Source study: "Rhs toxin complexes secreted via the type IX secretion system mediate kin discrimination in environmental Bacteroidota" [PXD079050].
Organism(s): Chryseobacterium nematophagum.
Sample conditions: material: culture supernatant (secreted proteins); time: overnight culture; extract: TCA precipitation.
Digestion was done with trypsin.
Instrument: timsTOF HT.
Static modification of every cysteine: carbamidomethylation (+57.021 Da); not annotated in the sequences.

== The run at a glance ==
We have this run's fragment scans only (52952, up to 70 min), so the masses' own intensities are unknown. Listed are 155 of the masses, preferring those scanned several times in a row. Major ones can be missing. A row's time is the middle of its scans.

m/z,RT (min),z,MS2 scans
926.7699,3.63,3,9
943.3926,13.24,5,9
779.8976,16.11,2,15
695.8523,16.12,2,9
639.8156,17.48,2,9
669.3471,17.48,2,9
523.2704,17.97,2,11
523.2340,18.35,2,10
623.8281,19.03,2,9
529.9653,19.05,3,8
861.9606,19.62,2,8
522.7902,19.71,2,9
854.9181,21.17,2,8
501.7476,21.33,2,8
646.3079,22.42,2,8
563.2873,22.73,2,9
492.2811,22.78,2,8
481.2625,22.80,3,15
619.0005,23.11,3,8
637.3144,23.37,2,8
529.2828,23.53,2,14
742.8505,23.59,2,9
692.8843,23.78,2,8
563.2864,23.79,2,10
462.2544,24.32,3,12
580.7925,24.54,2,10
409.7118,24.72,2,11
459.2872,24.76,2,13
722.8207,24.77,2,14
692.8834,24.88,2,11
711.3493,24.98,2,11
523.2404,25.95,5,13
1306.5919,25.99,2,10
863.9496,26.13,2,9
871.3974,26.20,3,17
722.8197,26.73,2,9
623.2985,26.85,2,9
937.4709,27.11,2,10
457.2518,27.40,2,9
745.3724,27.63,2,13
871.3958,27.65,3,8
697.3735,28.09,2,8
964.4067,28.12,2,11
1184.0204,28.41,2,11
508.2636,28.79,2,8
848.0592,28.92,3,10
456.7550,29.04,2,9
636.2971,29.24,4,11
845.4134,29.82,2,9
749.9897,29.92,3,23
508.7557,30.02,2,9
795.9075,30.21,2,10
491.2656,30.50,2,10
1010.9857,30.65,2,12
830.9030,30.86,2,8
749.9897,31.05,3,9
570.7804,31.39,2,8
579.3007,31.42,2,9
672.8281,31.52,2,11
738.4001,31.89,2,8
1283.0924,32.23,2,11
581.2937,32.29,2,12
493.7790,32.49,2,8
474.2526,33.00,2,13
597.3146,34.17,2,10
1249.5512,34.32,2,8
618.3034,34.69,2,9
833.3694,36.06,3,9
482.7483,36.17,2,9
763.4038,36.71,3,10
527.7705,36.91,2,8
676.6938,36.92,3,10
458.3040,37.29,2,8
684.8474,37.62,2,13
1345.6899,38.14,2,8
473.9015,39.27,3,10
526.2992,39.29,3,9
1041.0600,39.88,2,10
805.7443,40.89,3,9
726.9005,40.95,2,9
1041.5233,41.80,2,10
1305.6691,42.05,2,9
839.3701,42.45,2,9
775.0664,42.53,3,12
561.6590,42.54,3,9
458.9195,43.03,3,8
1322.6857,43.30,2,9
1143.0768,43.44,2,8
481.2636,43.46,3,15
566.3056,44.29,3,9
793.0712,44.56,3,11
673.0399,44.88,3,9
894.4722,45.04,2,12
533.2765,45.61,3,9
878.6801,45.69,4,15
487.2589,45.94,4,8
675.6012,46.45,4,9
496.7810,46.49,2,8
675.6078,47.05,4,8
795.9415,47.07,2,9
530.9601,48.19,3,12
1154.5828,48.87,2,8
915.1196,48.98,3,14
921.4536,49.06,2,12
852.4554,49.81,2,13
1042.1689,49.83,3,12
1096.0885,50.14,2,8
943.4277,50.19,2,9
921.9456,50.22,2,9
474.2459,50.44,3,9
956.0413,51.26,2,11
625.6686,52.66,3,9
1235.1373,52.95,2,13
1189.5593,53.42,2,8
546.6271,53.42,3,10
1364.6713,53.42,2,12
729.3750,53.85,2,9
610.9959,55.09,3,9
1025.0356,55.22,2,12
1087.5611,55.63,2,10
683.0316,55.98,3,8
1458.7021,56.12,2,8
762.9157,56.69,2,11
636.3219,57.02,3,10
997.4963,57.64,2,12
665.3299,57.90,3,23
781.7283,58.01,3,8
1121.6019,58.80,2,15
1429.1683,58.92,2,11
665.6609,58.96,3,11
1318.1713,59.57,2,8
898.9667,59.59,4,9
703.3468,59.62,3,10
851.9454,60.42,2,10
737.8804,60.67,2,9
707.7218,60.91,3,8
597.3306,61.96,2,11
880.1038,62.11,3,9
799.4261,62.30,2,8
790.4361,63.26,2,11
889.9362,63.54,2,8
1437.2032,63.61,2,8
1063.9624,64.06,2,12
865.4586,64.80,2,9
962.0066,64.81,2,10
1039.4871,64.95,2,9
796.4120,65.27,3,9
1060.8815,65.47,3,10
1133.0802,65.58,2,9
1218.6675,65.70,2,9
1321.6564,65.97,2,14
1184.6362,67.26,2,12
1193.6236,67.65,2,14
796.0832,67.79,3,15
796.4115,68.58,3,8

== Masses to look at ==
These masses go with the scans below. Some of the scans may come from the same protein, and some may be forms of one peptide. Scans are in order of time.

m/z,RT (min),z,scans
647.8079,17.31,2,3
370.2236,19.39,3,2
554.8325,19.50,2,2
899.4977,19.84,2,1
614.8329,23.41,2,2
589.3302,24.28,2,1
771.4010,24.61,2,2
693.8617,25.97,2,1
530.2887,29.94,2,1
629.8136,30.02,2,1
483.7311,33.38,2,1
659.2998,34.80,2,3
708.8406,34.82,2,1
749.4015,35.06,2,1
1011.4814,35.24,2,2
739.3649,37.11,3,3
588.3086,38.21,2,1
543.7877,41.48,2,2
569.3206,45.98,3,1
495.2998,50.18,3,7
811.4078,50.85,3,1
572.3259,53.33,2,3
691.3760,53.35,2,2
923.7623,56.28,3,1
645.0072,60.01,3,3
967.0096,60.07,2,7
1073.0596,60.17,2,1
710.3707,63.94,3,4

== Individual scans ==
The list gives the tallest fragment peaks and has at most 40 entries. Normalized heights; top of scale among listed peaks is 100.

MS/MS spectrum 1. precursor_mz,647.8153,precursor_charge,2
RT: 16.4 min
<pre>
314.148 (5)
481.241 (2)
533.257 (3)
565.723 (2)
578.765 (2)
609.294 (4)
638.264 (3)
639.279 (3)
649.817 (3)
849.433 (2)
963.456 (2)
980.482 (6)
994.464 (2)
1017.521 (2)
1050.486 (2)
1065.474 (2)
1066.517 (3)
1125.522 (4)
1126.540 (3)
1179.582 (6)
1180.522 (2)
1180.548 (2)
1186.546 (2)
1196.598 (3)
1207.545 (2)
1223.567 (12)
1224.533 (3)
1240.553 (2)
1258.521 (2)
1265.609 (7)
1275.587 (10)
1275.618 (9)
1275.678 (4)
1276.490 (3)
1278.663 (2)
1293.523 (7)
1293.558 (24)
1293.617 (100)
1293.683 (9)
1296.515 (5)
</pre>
Candidate sequences: not identified

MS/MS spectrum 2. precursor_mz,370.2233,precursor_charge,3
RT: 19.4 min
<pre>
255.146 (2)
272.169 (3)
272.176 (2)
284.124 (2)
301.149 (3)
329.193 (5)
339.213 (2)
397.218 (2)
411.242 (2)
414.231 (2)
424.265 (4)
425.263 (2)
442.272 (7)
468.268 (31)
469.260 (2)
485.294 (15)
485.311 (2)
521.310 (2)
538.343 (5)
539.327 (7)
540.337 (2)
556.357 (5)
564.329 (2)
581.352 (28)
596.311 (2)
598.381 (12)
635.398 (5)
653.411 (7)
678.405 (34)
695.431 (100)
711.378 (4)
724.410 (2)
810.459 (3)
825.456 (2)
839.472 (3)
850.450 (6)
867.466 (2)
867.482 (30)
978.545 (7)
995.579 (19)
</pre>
Candidate sequences:
1) LKGDPIGRPR (prob. 99%)
Protein: Citrate synthase (D1632_04080, A0A3M7LG39)
Identified fragments: y2 272.17, y4 485.29, y5 598.38, y6 695.43, y7 810.46, y8 867.48, y9 995.58, b4 414.23, y2-NH3 255.15, y3-NH3 411.24, y4-NH3 468.27, y5-NH3 581.35, y6-NH3 678.41, y7-NH3(2+) 397.22, y8-NH3 850.45, y9-NH3 978.55, int(KGD) 301.15, int(PIGR) 424.27

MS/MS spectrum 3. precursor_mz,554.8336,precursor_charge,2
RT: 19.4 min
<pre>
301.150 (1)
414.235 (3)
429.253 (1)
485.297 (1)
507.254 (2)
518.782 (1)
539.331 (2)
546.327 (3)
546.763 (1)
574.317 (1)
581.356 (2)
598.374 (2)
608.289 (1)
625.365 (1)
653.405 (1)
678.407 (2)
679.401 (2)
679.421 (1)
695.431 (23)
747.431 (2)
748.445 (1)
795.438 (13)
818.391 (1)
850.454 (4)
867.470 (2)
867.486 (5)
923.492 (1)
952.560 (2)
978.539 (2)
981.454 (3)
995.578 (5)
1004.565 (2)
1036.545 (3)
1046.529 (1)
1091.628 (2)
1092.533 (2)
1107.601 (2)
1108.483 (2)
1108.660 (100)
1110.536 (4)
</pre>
The same neutral mass as scan 2, at another charge and at about the same time. Shared peaks include that scan's b4, y4, y5, y6, y8 and y9.
Candidate sequences:
1) LKGDPIGRPR (prob. 99%)
Protein: Citrate synthase (D1632_04080, A0A3M7LG39)
Identified fragments: y4 485.30, y5 598.37, y6 695.43, y8 867.49, y9 995.58, b4 414.24, y5-NH3 581.36, y6-NH3 678.41, y8-NH3 850.45, y9-NH3 978.54, p-NH3(2+) 546.33, p 1108.66, int(KGD) 301.15

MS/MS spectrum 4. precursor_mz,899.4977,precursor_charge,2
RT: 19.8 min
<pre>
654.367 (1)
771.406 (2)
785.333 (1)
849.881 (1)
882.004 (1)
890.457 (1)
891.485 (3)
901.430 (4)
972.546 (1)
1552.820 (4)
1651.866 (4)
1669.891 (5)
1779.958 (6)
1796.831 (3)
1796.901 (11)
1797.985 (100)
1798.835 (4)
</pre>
Candidate sequences:
1) KKQTGTISQQLHSDVK (prob. 90%)
Protein: Lipoprotein (D1632_13195, A0A3M7L8L6)
Identified fragments: y14(2+) 771.41, y15 1669.89, b9 972.55, b14 1552.82, b15 1651.87, p 1797.99

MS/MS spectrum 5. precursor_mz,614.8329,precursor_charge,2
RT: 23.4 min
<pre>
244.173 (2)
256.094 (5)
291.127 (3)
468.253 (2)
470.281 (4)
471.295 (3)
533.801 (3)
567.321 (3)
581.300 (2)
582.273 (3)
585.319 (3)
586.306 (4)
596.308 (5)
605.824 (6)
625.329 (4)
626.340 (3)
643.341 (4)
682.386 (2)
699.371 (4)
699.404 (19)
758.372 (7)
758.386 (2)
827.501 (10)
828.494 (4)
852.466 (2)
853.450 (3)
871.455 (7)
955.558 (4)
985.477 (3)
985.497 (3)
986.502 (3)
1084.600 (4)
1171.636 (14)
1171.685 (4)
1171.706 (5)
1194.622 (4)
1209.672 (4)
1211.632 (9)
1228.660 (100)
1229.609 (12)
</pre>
Candidate sequences:
1) GSEQKLDLNPK (prob. 99%)
Protein: Uncharacterized protein (D1632_08805, A0A3M7LAD4)
Identified fragments: y4 471.30, y6 699.40, y7 827.50, y8 955.56, y9 1084.60, y10 1171.64, b6 643.34, b7 758.37, b8 871.46, b9 985.50, y6-NH3 682.39, y9-H2O(2+) 533.80, b3-H2O 256.09, b6-H2O 625.33, b8-H2O 853.45, p-H2O(2+) 605.82, p 1228.66, b9 13C 986.50

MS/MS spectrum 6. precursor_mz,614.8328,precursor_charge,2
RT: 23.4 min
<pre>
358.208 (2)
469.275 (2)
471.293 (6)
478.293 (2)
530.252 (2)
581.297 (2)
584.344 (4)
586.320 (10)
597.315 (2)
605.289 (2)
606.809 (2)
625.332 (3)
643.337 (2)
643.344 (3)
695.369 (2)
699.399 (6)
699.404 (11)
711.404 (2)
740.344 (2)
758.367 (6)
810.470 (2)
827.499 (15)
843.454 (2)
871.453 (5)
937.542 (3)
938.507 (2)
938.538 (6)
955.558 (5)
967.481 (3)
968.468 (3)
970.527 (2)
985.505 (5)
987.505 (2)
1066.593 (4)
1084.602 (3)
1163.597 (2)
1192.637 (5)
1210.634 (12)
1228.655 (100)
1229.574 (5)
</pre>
The same precursor as scan 5 and at about the same time. Shared peaks include scan 5's b6, b7, b8, y4, y6, y7, y8 and y9.
Candidate sequences:
1) GSEQKLDLNPK (prob. 99%)
Protein: Uncharacterized protein (D1632_08805, A0A3M7LAD4)
Identified fragments: y3 358.21, y4 471.29, y5 586.32, y6 699.40, y7 827.50, y8 955.56, y9 1084.60, b5 530.25, b6 643.34, b7 758.37, b8 871.45, y7-NH3 810.47, y8-H2O 937.54, y8-NH3 938.54, y8-H2O(2+) 469.28, y9-H2O 1066.59, b6-H2O 625.33, b9-H2O 967.48, b9-NH3 968.47, a8 843.45, p 1228.66

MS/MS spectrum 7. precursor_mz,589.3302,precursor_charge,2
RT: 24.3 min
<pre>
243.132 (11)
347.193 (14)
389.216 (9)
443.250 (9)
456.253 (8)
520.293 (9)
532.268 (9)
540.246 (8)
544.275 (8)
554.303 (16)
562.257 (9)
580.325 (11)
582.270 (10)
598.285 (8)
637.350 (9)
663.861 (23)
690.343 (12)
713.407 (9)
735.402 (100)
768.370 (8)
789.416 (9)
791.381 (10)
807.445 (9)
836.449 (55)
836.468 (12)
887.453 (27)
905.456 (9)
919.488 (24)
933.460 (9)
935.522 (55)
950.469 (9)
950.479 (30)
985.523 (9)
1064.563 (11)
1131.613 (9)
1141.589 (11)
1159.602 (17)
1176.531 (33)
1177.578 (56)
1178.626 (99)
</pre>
Candidate sequences:
1) LEVTPYKAEK (prob. 99%)
Protein: Uncharacterized protein (D1631_05225, A0A3M7TL34)
Identified fragments: y3 347.19, y6 735.40, y7 836.45, y8 935.52, y9 1064.56, b2 243.13, b4 443.25, p-H2O(2+) 580.33, int(PYK) 389.22

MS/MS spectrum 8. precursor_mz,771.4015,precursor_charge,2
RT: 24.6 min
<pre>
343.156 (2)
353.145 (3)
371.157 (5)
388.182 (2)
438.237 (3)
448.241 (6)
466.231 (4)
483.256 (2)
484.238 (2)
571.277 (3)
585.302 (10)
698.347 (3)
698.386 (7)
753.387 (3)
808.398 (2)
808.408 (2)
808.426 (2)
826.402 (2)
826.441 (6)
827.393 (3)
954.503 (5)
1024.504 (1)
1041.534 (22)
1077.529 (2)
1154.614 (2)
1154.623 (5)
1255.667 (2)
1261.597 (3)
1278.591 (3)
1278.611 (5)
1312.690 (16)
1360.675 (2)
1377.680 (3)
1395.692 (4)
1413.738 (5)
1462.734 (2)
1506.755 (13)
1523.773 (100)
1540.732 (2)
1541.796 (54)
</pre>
Candidate sequences:
1) QTGTISQQLHSDVK (prob. 99%)
Protein: Lipoprotein (D1632_13195, A0A3M7L8L6)
Identified fragments: y4 448.24, y5 585.30, y6 698.39, y7 826.44, y8 954.50, y9 1041.53, y10 1154.61, y11 1255.67, y12 1312.69, y13 1413.74, b4 388.18, b13 1395.69, b13(2+) 698.35, y7-H2O 808.43, y9-NH3 1024.50, b4-NH3 371.16, b5-H2O 483.26, b5-NH3 484.24, b6-NH3 571.28, b8-H2O 826.40, b8-NH3 827.39, b10-NH3 1077.53, b12-H2O 1278.61, b13-H2O 1377.68, p 1541.80

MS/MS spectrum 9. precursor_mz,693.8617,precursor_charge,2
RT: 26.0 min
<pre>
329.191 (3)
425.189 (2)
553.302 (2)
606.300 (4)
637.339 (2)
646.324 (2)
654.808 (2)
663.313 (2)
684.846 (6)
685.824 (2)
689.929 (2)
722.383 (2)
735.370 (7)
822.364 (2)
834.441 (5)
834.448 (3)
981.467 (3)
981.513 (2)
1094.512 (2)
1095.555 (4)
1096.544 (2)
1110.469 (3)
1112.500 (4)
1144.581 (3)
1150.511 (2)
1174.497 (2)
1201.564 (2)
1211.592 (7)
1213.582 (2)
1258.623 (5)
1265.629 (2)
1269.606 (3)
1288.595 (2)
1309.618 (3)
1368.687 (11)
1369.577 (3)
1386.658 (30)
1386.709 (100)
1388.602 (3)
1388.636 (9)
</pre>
Candidate sequences:
1) KYNFVAEEMKK (prob. 90%)
Protein: Citrate synthase (D1632_04080, A0A3M7LG39)
Identified fragments: y6 735.37, y7 834.44, y8 981.51, y9 1095.56, y10 1258.62, b8 981.47, b9 1112.50, y5-H2O 646.32, b9-H2O 1094.51, p-H2O(2+) 684.85, p 1386.71

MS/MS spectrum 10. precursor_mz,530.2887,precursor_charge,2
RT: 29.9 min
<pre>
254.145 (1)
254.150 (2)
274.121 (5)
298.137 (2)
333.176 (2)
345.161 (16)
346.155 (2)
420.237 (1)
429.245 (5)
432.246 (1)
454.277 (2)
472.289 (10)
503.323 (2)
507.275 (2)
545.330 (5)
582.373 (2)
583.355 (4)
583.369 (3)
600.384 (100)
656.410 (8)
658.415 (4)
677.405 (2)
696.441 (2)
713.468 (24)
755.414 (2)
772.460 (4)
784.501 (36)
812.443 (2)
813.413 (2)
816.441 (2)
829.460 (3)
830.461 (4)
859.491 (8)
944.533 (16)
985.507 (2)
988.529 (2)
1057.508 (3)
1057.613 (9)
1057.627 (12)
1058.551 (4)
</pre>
Candidate sequences:
1) AESNLLVDAK (prob. 90%)
Protein: Lipoprotein (D1632_13195, A0A3M7L8L6)
Identified fragments: y3 333.18, y4 432.25, y5 545.33, y6 658.42, y7 772.46, y8 859.49, y9 988.53

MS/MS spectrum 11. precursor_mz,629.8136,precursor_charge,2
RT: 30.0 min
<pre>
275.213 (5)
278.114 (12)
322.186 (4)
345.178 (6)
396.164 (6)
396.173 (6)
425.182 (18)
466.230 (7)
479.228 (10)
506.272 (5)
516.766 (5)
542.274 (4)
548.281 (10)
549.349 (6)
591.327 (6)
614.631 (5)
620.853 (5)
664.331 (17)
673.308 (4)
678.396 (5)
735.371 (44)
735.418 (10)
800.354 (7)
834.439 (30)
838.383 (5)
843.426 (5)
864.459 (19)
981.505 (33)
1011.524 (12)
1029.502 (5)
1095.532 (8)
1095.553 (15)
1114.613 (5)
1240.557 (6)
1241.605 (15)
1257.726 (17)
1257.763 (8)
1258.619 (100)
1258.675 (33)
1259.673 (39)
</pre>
Relative to scan 9, this peptide measures about 128.10 Da lighter. The peaks in common include scan 9's y6, y7, y8 and y9.
Candidate sequences:
1) YNFVAEEMKK (prob. 99%)
Protein: Citrate synthase (D1632_04080, A0A3M7LG39)
Identified fragments: y5 664.33, y6 735.37, y7 834.44, y8 981.51, y9 1095.55, y9(2+) 548.28, b2 278.11, b3 425.18, p 1258.62

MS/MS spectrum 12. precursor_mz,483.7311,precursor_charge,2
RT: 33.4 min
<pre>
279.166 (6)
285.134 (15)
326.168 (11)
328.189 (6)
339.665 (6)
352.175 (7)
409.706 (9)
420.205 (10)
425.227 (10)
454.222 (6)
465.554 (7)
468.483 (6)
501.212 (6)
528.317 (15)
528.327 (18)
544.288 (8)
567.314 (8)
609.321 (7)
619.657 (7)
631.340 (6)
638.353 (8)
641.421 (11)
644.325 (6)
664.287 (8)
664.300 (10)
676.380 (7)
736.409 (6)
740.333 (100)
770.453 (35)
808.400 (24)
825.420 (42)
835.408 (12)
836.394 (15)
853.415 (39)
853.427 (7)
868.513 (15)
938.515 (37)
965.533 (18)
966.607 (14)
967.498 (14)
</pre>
Candidate sequences: no confident match

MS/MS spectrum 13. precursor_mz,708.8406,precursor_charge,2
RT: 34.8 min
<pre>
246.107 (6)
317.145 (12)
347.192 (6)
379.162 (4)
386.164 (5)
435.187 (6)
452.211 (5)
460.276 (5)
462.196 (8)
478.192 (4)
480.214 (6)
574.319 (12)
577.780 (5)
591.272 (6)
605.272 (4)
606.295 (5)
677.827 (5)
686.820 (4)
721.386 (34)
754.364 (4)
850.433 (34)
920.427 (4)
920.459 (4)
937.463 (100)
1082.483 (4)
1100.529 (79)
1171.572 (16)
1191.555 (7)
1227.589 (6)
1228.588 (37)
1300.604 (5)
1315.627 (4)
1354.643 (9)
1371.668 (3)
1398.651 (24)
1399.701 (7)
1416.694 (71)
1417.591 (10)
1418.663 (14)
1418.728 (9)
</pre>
Candidate sequences:
1) TSGAYSEFNLAEK (prob. 99%)
Protein: Lipoprotein (D1632_13195, A0A3M7L8L6)
Identified fragments: y3 347.19, y4 460.28, y5 574.32, y6 721.39, y7 850.43, y8 937.46, y9 1100.53, y10 1171.57, y11 1228.59, y12 1315.63, b3 246.11, b4 317.15, b5 480.21, y8-NH3 920.43, y10-NH3(2+) 577.78, b5-H2O 462.20, a5 452.21, int(SGAY) 379.16, int(SEFN) 478.19

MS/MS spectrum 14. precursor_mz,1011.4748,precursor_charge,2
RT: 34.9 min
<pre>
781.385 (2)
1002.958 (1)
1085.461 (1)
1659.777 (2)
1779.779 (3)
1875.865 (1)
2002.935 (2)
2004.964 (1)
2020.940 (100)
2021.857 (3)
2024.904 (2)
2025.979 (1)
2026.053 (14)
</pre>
Candidate sequences:
1) GSAFHNENIDGVTINDYR (prob. 60%)
Protein: Lipoprotein (D1632_13195, A0A3M7L8L6), if the peptide is right
Identified fragments: y6 781.39, y14 1659.78, b10 1085.46, p-NH3(2+) 1002.96

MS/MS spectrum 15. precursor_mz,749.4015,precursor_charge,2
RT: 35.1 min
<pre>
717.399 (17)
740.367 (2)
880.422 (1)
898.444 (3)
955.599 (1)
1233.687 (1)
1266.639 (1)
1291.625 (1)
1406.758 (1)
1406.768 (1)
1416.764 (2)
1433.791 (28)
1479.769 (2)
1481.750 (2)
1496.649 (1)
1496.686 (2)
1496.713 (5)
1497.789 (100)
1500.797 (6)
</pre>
Candidate sequences:
1) RNEPIEIPIGM[+15.9949]GR (prob. 60%)
Protein: peptidylprolyl isomerase (D1632_09790, A0A3M7LFE4), if the peptide is right
Identified fragments: b11 1266.64, p-CH4SO(2+) 717.40, p 1497.79

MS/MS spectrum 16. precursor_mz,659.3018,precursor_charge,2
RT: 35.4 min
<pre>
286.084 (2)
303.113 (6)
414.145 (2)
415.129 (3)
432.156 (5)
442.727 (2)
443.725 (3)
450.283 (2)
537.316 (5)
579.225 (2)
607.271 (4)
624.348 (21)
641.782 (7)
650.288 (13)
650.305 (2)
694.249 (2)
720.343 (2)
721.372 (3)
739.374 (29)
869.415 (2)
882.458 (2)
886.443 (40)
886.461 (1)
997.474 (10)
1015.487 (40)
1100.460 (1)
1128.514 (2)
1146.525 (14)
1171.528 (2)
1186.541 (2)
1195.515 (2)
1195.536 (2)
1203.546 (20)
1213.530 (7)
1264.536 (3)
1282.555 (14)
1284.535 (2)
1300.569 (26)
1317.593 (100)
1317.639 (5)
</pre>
Candidate sequences:
1) NGMEFDSSFKR (prob. 99%)
Protein: peptidylprolyl isomerase (D1632_09790, A0A3M7LFE4)
Identified fragments: y3 450.28, y4 537.32, y5 624.35, y6 739.37, y7 886.44, y7(2+) 443.73, y8 1015.49, y9 1146.53, y10 1203.55, b3 303.11, b4 432.16, b5 579.23, b6 694.25, y6-H2O 721.37, y7-NH3 869.42, y8-H2O 997.47, y9-H2O 1128.51, b3-NH3 286.08, b4-H2O 414.15, b4-NH3 415.13, p-H2O(2+) 650.29, p 1317.59

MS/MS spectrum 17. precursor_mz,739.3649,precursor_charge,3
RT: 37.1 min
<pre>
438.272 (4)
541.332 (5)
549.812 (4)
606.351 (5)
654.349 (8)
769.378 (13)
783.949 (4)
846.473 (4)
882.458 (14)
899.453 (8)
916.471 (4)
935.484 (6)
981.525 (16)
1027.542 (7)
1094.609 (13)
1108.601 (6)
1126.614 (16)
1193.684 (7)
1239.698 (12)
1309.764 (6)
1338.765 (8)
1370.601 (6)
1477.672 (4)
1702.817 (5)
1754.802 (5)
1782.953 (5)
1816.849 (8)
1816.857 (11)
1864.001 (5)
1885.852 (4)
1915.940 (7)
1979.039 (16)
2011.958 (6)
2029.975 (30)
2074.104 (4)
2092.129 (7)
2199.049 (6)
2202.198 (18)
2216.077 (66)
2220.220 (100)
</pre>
Candidate sequences:
1) SVNVNSKEEMDHAAELMIAK (prob. 90%)
Protein: Citrate synthase (D1632_04080, A0A3M7LG39)
Identified fragments: y8 846.47, y15 1702.82, y16 1816.86, y17 1915.94, y18 2029.98, b12 1370.60, b16 1754.80, b17 1885.85, y18-H2O 2011.96, p 2216.08

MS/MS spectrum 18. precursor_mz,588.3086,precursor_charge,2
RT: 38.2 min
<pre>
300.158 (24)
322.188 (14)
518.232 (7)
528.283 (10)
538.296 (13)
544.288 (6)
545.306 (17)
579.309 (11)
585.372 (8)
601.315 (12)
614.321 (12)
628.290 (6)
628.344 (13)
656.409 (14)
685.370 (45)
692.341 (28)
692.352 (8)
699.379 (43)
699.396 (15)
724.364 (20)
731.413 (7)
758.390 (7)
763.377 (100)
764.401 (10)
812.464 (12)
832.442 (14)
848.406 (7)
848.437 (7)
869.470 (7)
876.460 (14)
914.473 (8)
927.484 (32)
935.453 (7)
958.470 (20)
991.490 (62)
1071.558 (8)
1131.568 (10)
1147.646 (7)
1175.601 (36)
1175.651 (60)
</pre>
Candidate sequences:
1) ALDIAM[+15.9949]QLER (prob. 99%)
Protein: Citrate synthase (D1632_04080, A0A3M7LG39)
Identified fragments: y4 545.31, y5 692.34, y6 763.38, y7 876.46, y8 991.49, b3 300.16, y4-NH3 528.28, y5-CH4SO 628.34, y6-CH4SO 699.38, y7-CH4SO 812.46, p-H2O(2+) 579.31, int(M[+15.9949]QLE) 518.23

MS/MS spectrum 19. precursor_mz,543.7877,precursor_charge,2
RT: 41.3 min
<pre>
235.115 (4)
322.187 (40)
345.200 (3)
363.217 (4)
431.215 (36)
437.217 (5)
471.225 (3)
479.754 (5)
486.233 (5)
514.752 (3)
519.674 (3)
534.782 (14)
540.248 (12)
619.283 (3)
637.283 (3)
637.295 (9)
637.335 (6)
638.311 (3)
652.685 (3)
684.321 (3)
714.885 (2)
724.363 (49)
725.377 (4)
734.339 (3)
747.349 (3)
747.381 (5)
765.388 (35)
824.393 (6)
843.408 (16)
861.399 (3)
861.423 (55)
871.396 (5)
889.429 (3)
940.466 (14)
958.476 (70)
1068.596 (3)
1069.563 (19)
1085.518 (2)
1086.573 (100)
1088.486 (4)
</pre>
Candidate sequences: not identified

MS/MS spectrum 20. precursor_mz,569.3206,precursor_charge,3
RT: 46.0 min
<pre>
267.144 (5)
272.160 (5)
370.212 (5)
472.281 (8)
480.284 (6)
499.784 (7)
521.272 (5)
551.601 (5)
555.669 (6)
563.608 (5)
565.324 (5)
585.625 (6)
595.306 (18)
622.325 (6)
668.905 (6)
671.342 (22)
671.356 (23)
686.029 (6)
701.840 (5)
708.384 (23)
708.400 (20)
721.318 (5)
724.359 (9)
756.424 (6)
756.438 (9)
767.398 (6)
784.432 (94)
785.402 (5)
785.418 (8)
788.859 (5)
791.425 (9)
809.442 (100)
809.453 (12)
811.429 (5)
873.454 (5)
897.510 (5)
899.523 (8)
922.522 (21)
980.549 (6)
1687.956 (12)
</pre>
Candidate sequences:
1) LRDQTGLITLDLGYK (prob. 90%)
Protein: Citrate synthase (D1632_04080, A0A3M7LG39)
Identified fragments: y4 480.28, y5 595.31, y6 708.40, y7 809.44, y8 922.52, b6 671.34, b7 784.43, b8 897.51, b9(2+) 499.78, y7-H2O 791.43, b7-NH3 767.40, b9-H2O 980.55, a7 756.44, int(TGL) 272.16

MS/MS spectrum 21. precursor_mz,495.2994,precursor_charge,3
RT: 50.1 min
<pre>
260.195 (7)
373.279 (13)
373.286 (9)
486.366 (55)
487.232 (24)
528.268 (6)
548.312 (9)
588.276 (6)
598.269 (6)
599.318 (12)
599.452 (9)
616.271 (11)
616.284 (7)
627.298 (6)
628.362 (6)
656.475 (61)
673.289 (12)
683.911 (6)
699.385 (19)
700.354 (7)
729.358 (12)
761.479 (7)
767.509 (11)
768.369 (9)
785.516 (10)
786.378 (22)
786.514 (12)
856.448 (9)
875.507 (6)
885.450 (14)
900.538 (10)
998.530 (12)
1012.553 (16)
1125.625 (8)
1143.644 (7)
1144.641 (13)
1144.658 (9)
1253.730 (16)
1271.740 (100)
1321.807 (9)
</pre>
Candidate sequences:
1) VIKGWDEGILLLK (prob. 99%)
Protein: peptidylprolyl isomerase (D1632_09790, A0A3M7LFE4)
Identified fragments: y2 260.20, y3 373.28, y4 486.37, y5 599.45, y6 656.48, y7 785.52, y8 900.54, y10 1143.64, y11 1271.74, b6 699.39, b8 885.45, b9 998.53, y7-H2O 767.51, y10-H2O 1125.63, y11-H2O 1253.73, y12-H2O(2+) 683.91, int(KGWD) 487.23

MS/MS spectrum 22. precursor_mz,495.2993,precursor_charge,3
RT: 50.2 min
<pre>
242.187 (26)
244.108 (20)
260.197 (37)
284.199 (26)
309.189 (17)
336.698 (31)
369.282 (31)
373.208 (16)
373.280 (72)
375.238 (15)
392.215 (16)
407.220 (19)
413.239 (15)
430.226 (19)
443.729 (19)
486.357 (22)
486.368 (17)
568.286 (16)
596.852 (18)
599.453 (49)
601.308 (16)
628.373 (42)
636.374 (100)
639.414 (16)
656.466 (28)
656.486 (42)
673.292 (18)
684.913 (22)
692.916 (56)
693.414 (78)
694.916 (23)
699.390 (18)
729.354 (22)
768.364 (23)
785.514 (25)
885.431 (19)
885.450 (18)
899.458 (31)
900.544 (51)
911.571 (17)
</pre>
The same precursor as scan 21 and at about the same time. Recurring here: scan 21's b8, y2, y3, y4, y5, y6, y7 and y8.
Candidate sequences:
1) VIKGWDEGILLLK (prob. 99%)
Protein: peptidylprolyl isomerase (D1632_09790, A0A3M7LFE4)
Identified fragments: y2 260.20, y3 373.28, y4 486.37, y5 599.45, y6 656.47, y7 785.51, y8 900.54, y11(2+) 636.37, y12(2+) 692.92, b6 699.39, b8 885.45, y2-H2O 242.19, int(GW) 244.11, int(GIL) 284.20, int(EGIL) 413.24, y12(2+) 13C 693.41

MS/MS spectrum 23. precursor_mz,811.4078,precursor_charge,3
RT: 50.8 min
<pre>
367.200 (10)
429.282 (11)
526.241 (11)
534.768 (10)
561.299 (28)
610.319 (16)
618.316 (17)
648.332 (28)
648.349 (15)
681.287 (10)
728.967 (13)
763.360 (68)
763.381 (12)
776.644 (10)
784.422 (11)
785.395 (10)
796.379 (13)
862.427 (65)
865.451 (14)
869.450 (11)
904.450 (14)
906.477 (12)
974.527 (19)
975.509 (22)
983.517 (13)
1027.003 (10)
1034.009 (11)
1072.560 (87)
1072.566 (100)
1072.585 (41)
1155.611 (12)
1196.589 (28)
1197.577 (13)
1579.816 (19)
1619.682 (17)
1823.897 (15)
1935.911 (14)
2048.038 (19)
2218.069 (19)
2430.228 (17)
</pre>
Candidate sequences:
1) VILNYAGSSYEYPIVDSTIGDR (prob. 90%)
Protein: Citrate synthase (D1632_04080, A0A3M7LG39)
Identified fragments: y5 561.30, y6 648.33, y7 763.36, y8 862.43, y9 975.51, y10 1072.56, y11(2+) 618.32, b11 1197.58

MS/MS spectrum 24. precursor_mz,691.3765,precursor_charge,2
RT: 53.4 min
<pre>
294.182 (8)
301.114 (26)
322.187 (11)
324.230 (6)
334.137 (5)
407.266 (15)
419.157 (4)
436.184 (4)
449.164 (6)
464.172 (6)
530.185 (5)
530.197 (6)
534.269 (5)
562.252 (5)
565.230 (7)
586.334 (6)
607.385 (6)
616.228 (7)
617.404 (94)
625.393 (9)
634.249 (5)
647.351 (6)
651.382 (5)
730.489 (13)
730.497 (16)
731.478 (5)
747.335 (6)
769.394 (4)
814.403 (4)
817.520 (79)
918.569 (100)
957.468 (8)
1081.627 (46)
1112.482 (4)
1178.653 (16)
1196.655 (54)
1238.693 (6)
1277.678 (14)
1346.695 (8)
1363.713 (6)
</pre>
Candidate sequences:
1) NADYTSLPILFK (prob. 99%)
Protein: Streptolysin O (D1632_04100, A0A3M7LEK3)
Identified fragments: y2 294.18, y3 407.27, y5 617.40, y6 730.49, y7 817.52, y8 918.57, y9 1081.63, y10 1196.66, b3 301.11, b4 464.17, b5 565.23, y10-H2O 1178.65, b6-H2O 634.25, b7-H2O 747.34, b9-H2O 957.47, a4 436.18, int(LPI) 324.23

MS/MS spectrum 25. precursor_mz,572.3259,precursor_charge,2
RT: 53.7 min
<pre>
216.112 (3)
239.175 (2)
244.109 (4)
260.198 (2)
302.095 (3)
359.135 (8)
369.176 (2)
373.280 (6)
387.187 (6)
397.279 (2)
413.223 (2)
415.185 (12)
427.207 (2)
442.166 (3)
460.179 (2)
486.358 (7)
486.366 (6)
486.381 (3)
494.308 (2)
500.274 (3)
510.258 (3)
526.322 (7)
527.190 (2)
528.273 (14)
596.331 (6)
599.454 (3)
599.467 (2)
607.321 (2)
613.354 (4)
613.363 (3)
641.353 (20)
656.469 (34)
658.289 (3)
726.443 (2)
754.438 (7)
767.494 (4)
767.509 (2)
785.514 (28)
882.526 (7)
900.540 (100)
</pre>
Relative to scan 22, the neutral mass is about 340.24 Da lighter. Recurring here: scan 22's y2, y3, y4, y5, y6, y7 and y8.
Candidate sequences:
1) GWDEGILLLK (prob. 99%)
Protein: peptidylprolyl isomerase (D1632_09790, A0A3M7LFE4)
Identified fragments: y2 260.20, y3 373.28, y4 486.37, y5 599.45, y6 656.47, y7 785.51, y8 900.54, b2 244.11, b3 359.14, b6 658.29, y7-H2O 767.51, y8-H2O 882.53, b5-H2O 527.19, a2 216.11, int(GILL) 397.28, int(DEGI) 415.19

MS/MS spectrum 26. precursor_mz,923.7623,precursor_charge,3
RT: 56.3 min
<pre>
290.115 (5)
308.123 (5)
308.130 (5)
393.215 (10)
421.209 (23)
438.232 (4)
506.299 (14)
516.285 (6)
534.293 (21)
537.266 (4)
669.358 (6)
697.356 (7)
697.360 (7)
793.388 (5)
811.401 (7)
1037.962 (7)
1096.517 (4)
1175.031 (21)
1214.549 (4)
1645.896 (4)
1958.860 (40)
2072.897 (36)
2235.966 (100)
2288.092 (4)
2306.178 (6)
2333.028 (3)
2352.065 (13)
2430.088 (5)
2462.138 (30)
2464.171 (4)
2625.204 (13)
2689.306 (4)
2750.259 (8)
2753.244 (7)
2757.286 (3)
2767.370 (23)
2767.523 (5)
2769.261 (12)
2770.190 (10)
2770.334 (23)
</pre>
Candidate sequences:
1) GSYILYNPESFGHLATDFCEYASK (prob. 90%)
Protein: Uncharacterized protein (D1632_08805, A0A3M7LAD4)
Identified fragments: y17 1958.86, y18 2072.90, y19 2235.97, y20(2+) 1175.03, y21 2462.14, y22 2625.20, b3 308.12, b4 421.21, b5 534.29, b6 697.36, b7 811.40, b3-H2O 290.12, b5-H2O 516.29, b7-H2O 793.39, a4 393.22, a5 506.30, a6 669.36, p 2769.26

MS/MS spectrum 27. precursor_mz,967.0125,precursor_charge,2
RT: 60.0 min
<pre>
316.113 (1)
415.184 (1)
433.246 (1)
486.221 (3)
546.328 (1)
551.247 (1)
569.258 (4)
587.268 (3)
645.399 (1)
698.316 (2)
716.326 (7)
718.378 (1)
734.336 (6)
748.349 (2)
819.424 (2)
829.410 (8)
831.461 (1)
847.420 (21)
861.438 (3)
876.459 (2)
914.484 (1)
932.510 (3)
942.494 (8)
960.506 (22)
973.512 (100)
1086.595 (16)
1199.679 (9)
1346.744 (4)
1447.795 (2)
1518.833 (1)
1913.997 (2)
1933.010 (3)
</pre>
Candidate sequences:
1) EGEVATFLIPPALAYGER (prob. 90%)
Protein: peptidylprolyl isomerase (D1632_09790, A0A3M7LFE4)
Identified fragments: y8 876.46, y9 973.51, y10 1086.60, y11 1199.68, y12 1346.74, y13 1447.80, y14 1518.83, b3 316.11, b4 415.18, b5 486.22, b6 587.27, b7 734.34, b8 847.42, b9 960.51, b6-H2O 569.26, b7-H2O 716.33, b8-H2O 829.41, b9-H2O 942.49, a8 819.42, a9 932.51, p 1933.01, int(ATFL) 433.25

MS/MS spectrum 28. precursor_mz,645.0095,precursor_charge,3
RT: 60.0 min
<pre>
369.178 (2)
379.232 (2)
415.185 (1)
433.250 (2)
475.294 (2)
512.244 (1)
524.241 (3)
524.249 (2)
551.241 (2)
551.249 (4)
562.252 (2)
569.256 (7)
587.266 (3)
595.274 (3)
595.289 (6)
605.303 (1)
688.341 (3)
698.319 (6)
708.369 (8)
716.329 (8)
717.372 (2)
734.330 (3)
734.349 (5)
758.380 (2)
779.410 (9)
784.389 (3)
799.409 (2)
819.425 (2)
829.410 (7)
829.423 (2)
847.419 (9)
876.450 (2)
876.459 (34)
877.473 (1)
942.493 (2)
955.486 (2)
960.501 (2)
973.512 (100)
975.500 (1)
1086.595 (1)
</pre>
The same neutral mass as scan 27, in a different charge state and at about the same time. Shared peaks include that scan's b4, b6, b7, b8, b9, y8, y9 and y10.
Candidate sequences:
1) EGEVATFLIPPALAYGER (prob. 99%)
Protein: peptidylprolyl isomerase (D1632_09790, A0A3M7LFE4)
Identified fragments: y4 524.25, y5 595.29, y6 708.37, y7 779.41, y8 876.46, y9 973.51, y10 1086.60, b4 415.19, b6 587.27, b7 734.33, b8 847.42, b9 960.50, y9-H2O 955.49, b6-H2O 569.26, b7-H2O 716.33, b8-H2O 829.41, b9-H2O 942.49, a8 819.43, int(IPPA) 379.23, int(TFLI) 475.29

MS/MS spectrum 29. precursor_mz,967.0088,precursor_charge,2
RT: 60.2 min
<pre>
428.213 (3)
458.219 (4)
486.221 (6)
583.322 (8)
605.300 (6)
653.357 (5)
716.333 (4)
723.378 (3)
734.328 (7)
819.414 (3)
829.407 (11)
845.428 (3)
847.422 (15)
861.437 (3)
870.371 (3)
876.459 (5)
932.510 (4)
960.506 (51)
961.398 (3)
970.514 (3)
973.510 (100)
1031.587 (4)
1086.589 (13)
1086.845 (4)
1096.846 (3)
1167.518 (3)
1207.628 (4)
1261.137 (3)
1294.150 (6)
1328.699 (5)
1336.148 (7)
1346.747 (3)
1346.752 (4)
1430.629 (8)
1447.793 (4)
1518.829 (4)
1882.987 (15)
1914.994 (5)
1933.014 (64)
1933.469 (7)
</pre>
Same neutral mass as scan 28, at another charge and at about the same time. The peaks in common include that scan's b7, b8, b9, y8, y9 and y10.
Candidate sequences:
1) EGEVATFLIPPALAYGER (prob. 90%)
Protein: peptidylprolyl isomerase (D1632_09790, A0A3M7LFE4)
Identified fragments: y8 876.46, y9 973.51, y10 1086.59, y12 1346.75, y13 1447.79, y14 1518.83, b5 486.22, b7 734.33, b8 847.42, b9 960.51, b7-H2O 716.33, b8-H2O 829.41, b12-H2O 1207.63, a9 932.51, p 1933.01

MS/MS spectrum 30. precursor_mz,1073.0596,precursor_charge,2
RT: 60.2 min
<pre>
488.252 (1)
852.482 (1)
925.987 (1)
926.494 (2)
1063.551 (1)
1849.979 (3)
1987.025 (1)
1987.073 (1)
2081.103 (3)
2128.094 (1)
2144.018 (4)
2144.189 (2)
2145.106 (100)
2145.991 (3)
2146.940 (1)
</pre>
Candidate sequences:
1) SAHPM[+15.9949]GVLSSLTSALTAFNPK (prob. 60%)
Protein: Citrate synthase (D1632_04080, A0A3M7LG39), if the peptide is right
Identified fragments: y18 1849.98, y19 1987.03, y4-NH3 488.25, p 2145.11

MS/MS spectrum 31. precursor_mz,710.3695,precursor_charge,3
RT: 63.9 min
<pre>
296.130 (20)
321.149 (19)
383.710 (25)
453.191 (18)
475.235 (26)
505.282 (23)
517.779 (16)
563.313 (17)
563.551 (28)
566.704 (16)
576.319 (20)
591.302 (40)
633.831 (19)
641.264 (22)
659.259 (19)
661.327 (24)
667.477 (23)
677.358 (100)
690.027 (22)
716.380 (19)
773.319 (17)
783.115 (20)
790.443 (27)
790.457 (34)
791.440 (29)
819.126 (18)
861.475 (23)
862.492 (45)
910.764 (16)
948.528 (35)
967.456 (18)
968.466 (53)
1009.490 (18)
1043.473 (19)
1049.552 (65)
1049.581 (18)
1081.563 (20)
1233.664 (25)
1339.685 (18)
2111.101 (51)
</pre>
Candidate sequences:
1) SAHPMGVLSSLTSALTAFNPK (prob. 90%)
Protein: Citrate synthase (D1632_04080, A0A3M7LG39)
Identified fragments: y4 505.28, y5 576.32, y6 677.36, y7 790.44, y8 861.48, y9 948.53, y10 1049.55, b3 296.13, b10 967.46, b12(2+) 591.30, b14 1339.69, b10-H2O(2+) 475.24, b14-H2O(2+) 661.33

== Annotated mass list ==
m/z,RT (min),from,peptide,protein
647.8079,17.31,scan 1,unlabelled,-
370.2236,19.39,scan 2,LKGDPIGRPR,Citrate synthase (A0A3M7LG39)
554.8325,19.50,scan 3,LKGDPIGRPR,Citrate synthase (A0A3M7LG39)
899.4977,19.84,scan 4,KKQTGTISQQLHSDVK,Lipoprotein (A0A3M7L8L6)
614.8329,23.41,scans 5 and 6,GSEQKLDLNPK,Uncharacterized protein (A0A3M7LAD4)
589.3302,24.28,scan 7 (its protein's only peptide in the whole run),LEVTPYKAEK,Uncharacterized protein (A0A3M7TL34) (rests on one peptide)
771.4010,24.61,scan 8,QTGTISQQLHSDVK,Lipoprotein (A0A3M7L8L6)
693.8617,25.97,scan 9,KYNFVAEEMKK,Citrate synthase (A0A3M7LG39)
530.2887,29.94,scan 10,AESNLLVDAK,Lipoprotein (A0A3M7L8L6)
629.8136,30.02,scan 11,YNFVAEEMKK,Citrate synthase (A0A3M7LG39)
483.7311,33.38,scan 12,unlabelled,-
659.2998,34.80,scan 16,NGMEFDSSFKR,peptidylprolyl isomerase (A0A3M7LFE4)
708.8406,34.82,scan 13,TSGAYSEFNLAEK,Lipoprotein (A0A3M7L8L6)
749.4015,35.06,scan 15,RNEPIEIPIGM[+15.9949]GR (uncertain),"peptidylprolyl isomerase (A0A3M7LFE4), if the peptide is right"
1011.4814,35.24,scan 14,GSAFHNENIDGVTINDYR (uncertain),"Lipoprotein (A0A3M7L8L6), if the peptide is right"
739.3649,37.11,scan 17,SVNVNSKEEMDHAAELMIAK,Citrate synthase (A0A3M7LG39)
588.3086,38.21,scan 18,ALDIAM[+15.9949]QLER,Citrate synthase (A0A3M7LG39)
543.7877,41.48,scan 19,unlabelled,-
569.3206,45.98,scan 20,LRDQTGLITLDLGYK,Citrate synthase (A0A3M7LG39)
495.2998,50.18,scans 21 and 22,VIKGWDEGILLLK,peptidylprolyl isomerase (A0A3M7LFE4)
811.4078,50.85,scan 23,VILNYAGSSYEYPIVDSTIGDR,Citrate synthase (A0A3M7LG39)
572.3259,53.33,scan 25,GWDEGILLLK,peptidylprolyl isomerase (A0A3M7LFE4)
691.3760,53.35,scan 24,NADYTSLPILFK,Streptolysin O (A0A3M7LEK3)
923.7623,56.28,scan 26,GSYILYNPESFGHLATDFCEYASK,Uncharacterized protein (A0A3M7LAD4)
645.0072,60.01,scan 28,EGEVATFLIPPALAYGER,peptidylprolyl isomerase (A0A3M7LFE4)
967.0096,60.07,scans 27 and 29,EGEVATFLIPPALAYGER,peptidylprolyl isomerase (A0A3M7LFE4)
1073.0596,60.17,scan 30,SAHPM[+15.9949]GVLSSLTSALTAFNPK (uncertain),"Citrate synthase (A0A3M7LG39), if the peptide is right"
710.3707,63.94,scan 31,SAHPMGVLSSLTSALTAFNPK,Citrate synthase (A0A3M7LG39)

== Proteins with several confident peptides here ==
- Scans 2, 3, 9, 11, 17, 18, 20, 23 and 31: 8 peptides of Citrate synthase (D1632_04080, A0A3M7LG39). These scans cover residues 6-27, 34-48, 110-120, 128-168, 337-346 and 402-411 of its 428 residues. Scan 30 may belong here too.
- Scans 4, 8, 10 and 13: 4 peptides of Lipoprotein (D1632_13195, A0A3M7L8L6). These scans cover residues 38-47, 126-138 and 306-321 of its 344 residues. Scan 14 may belong here too.
- Scans 5, 6 and 26: 2 peptides of Uncharacterized protein (D1632_08805, A0A3M7LAD4). These scans cover residues 40-74 of its 243 residues.
- Scans 16, 21, 22, 25, 27, 28 and 29: 4 peptides of peptidylprolyl isomerase (D1632_09790, A0A3M7LFE4). These scans cover residues 268-278 and 291-321 of its 343 residues. Scan 15 may belong here too.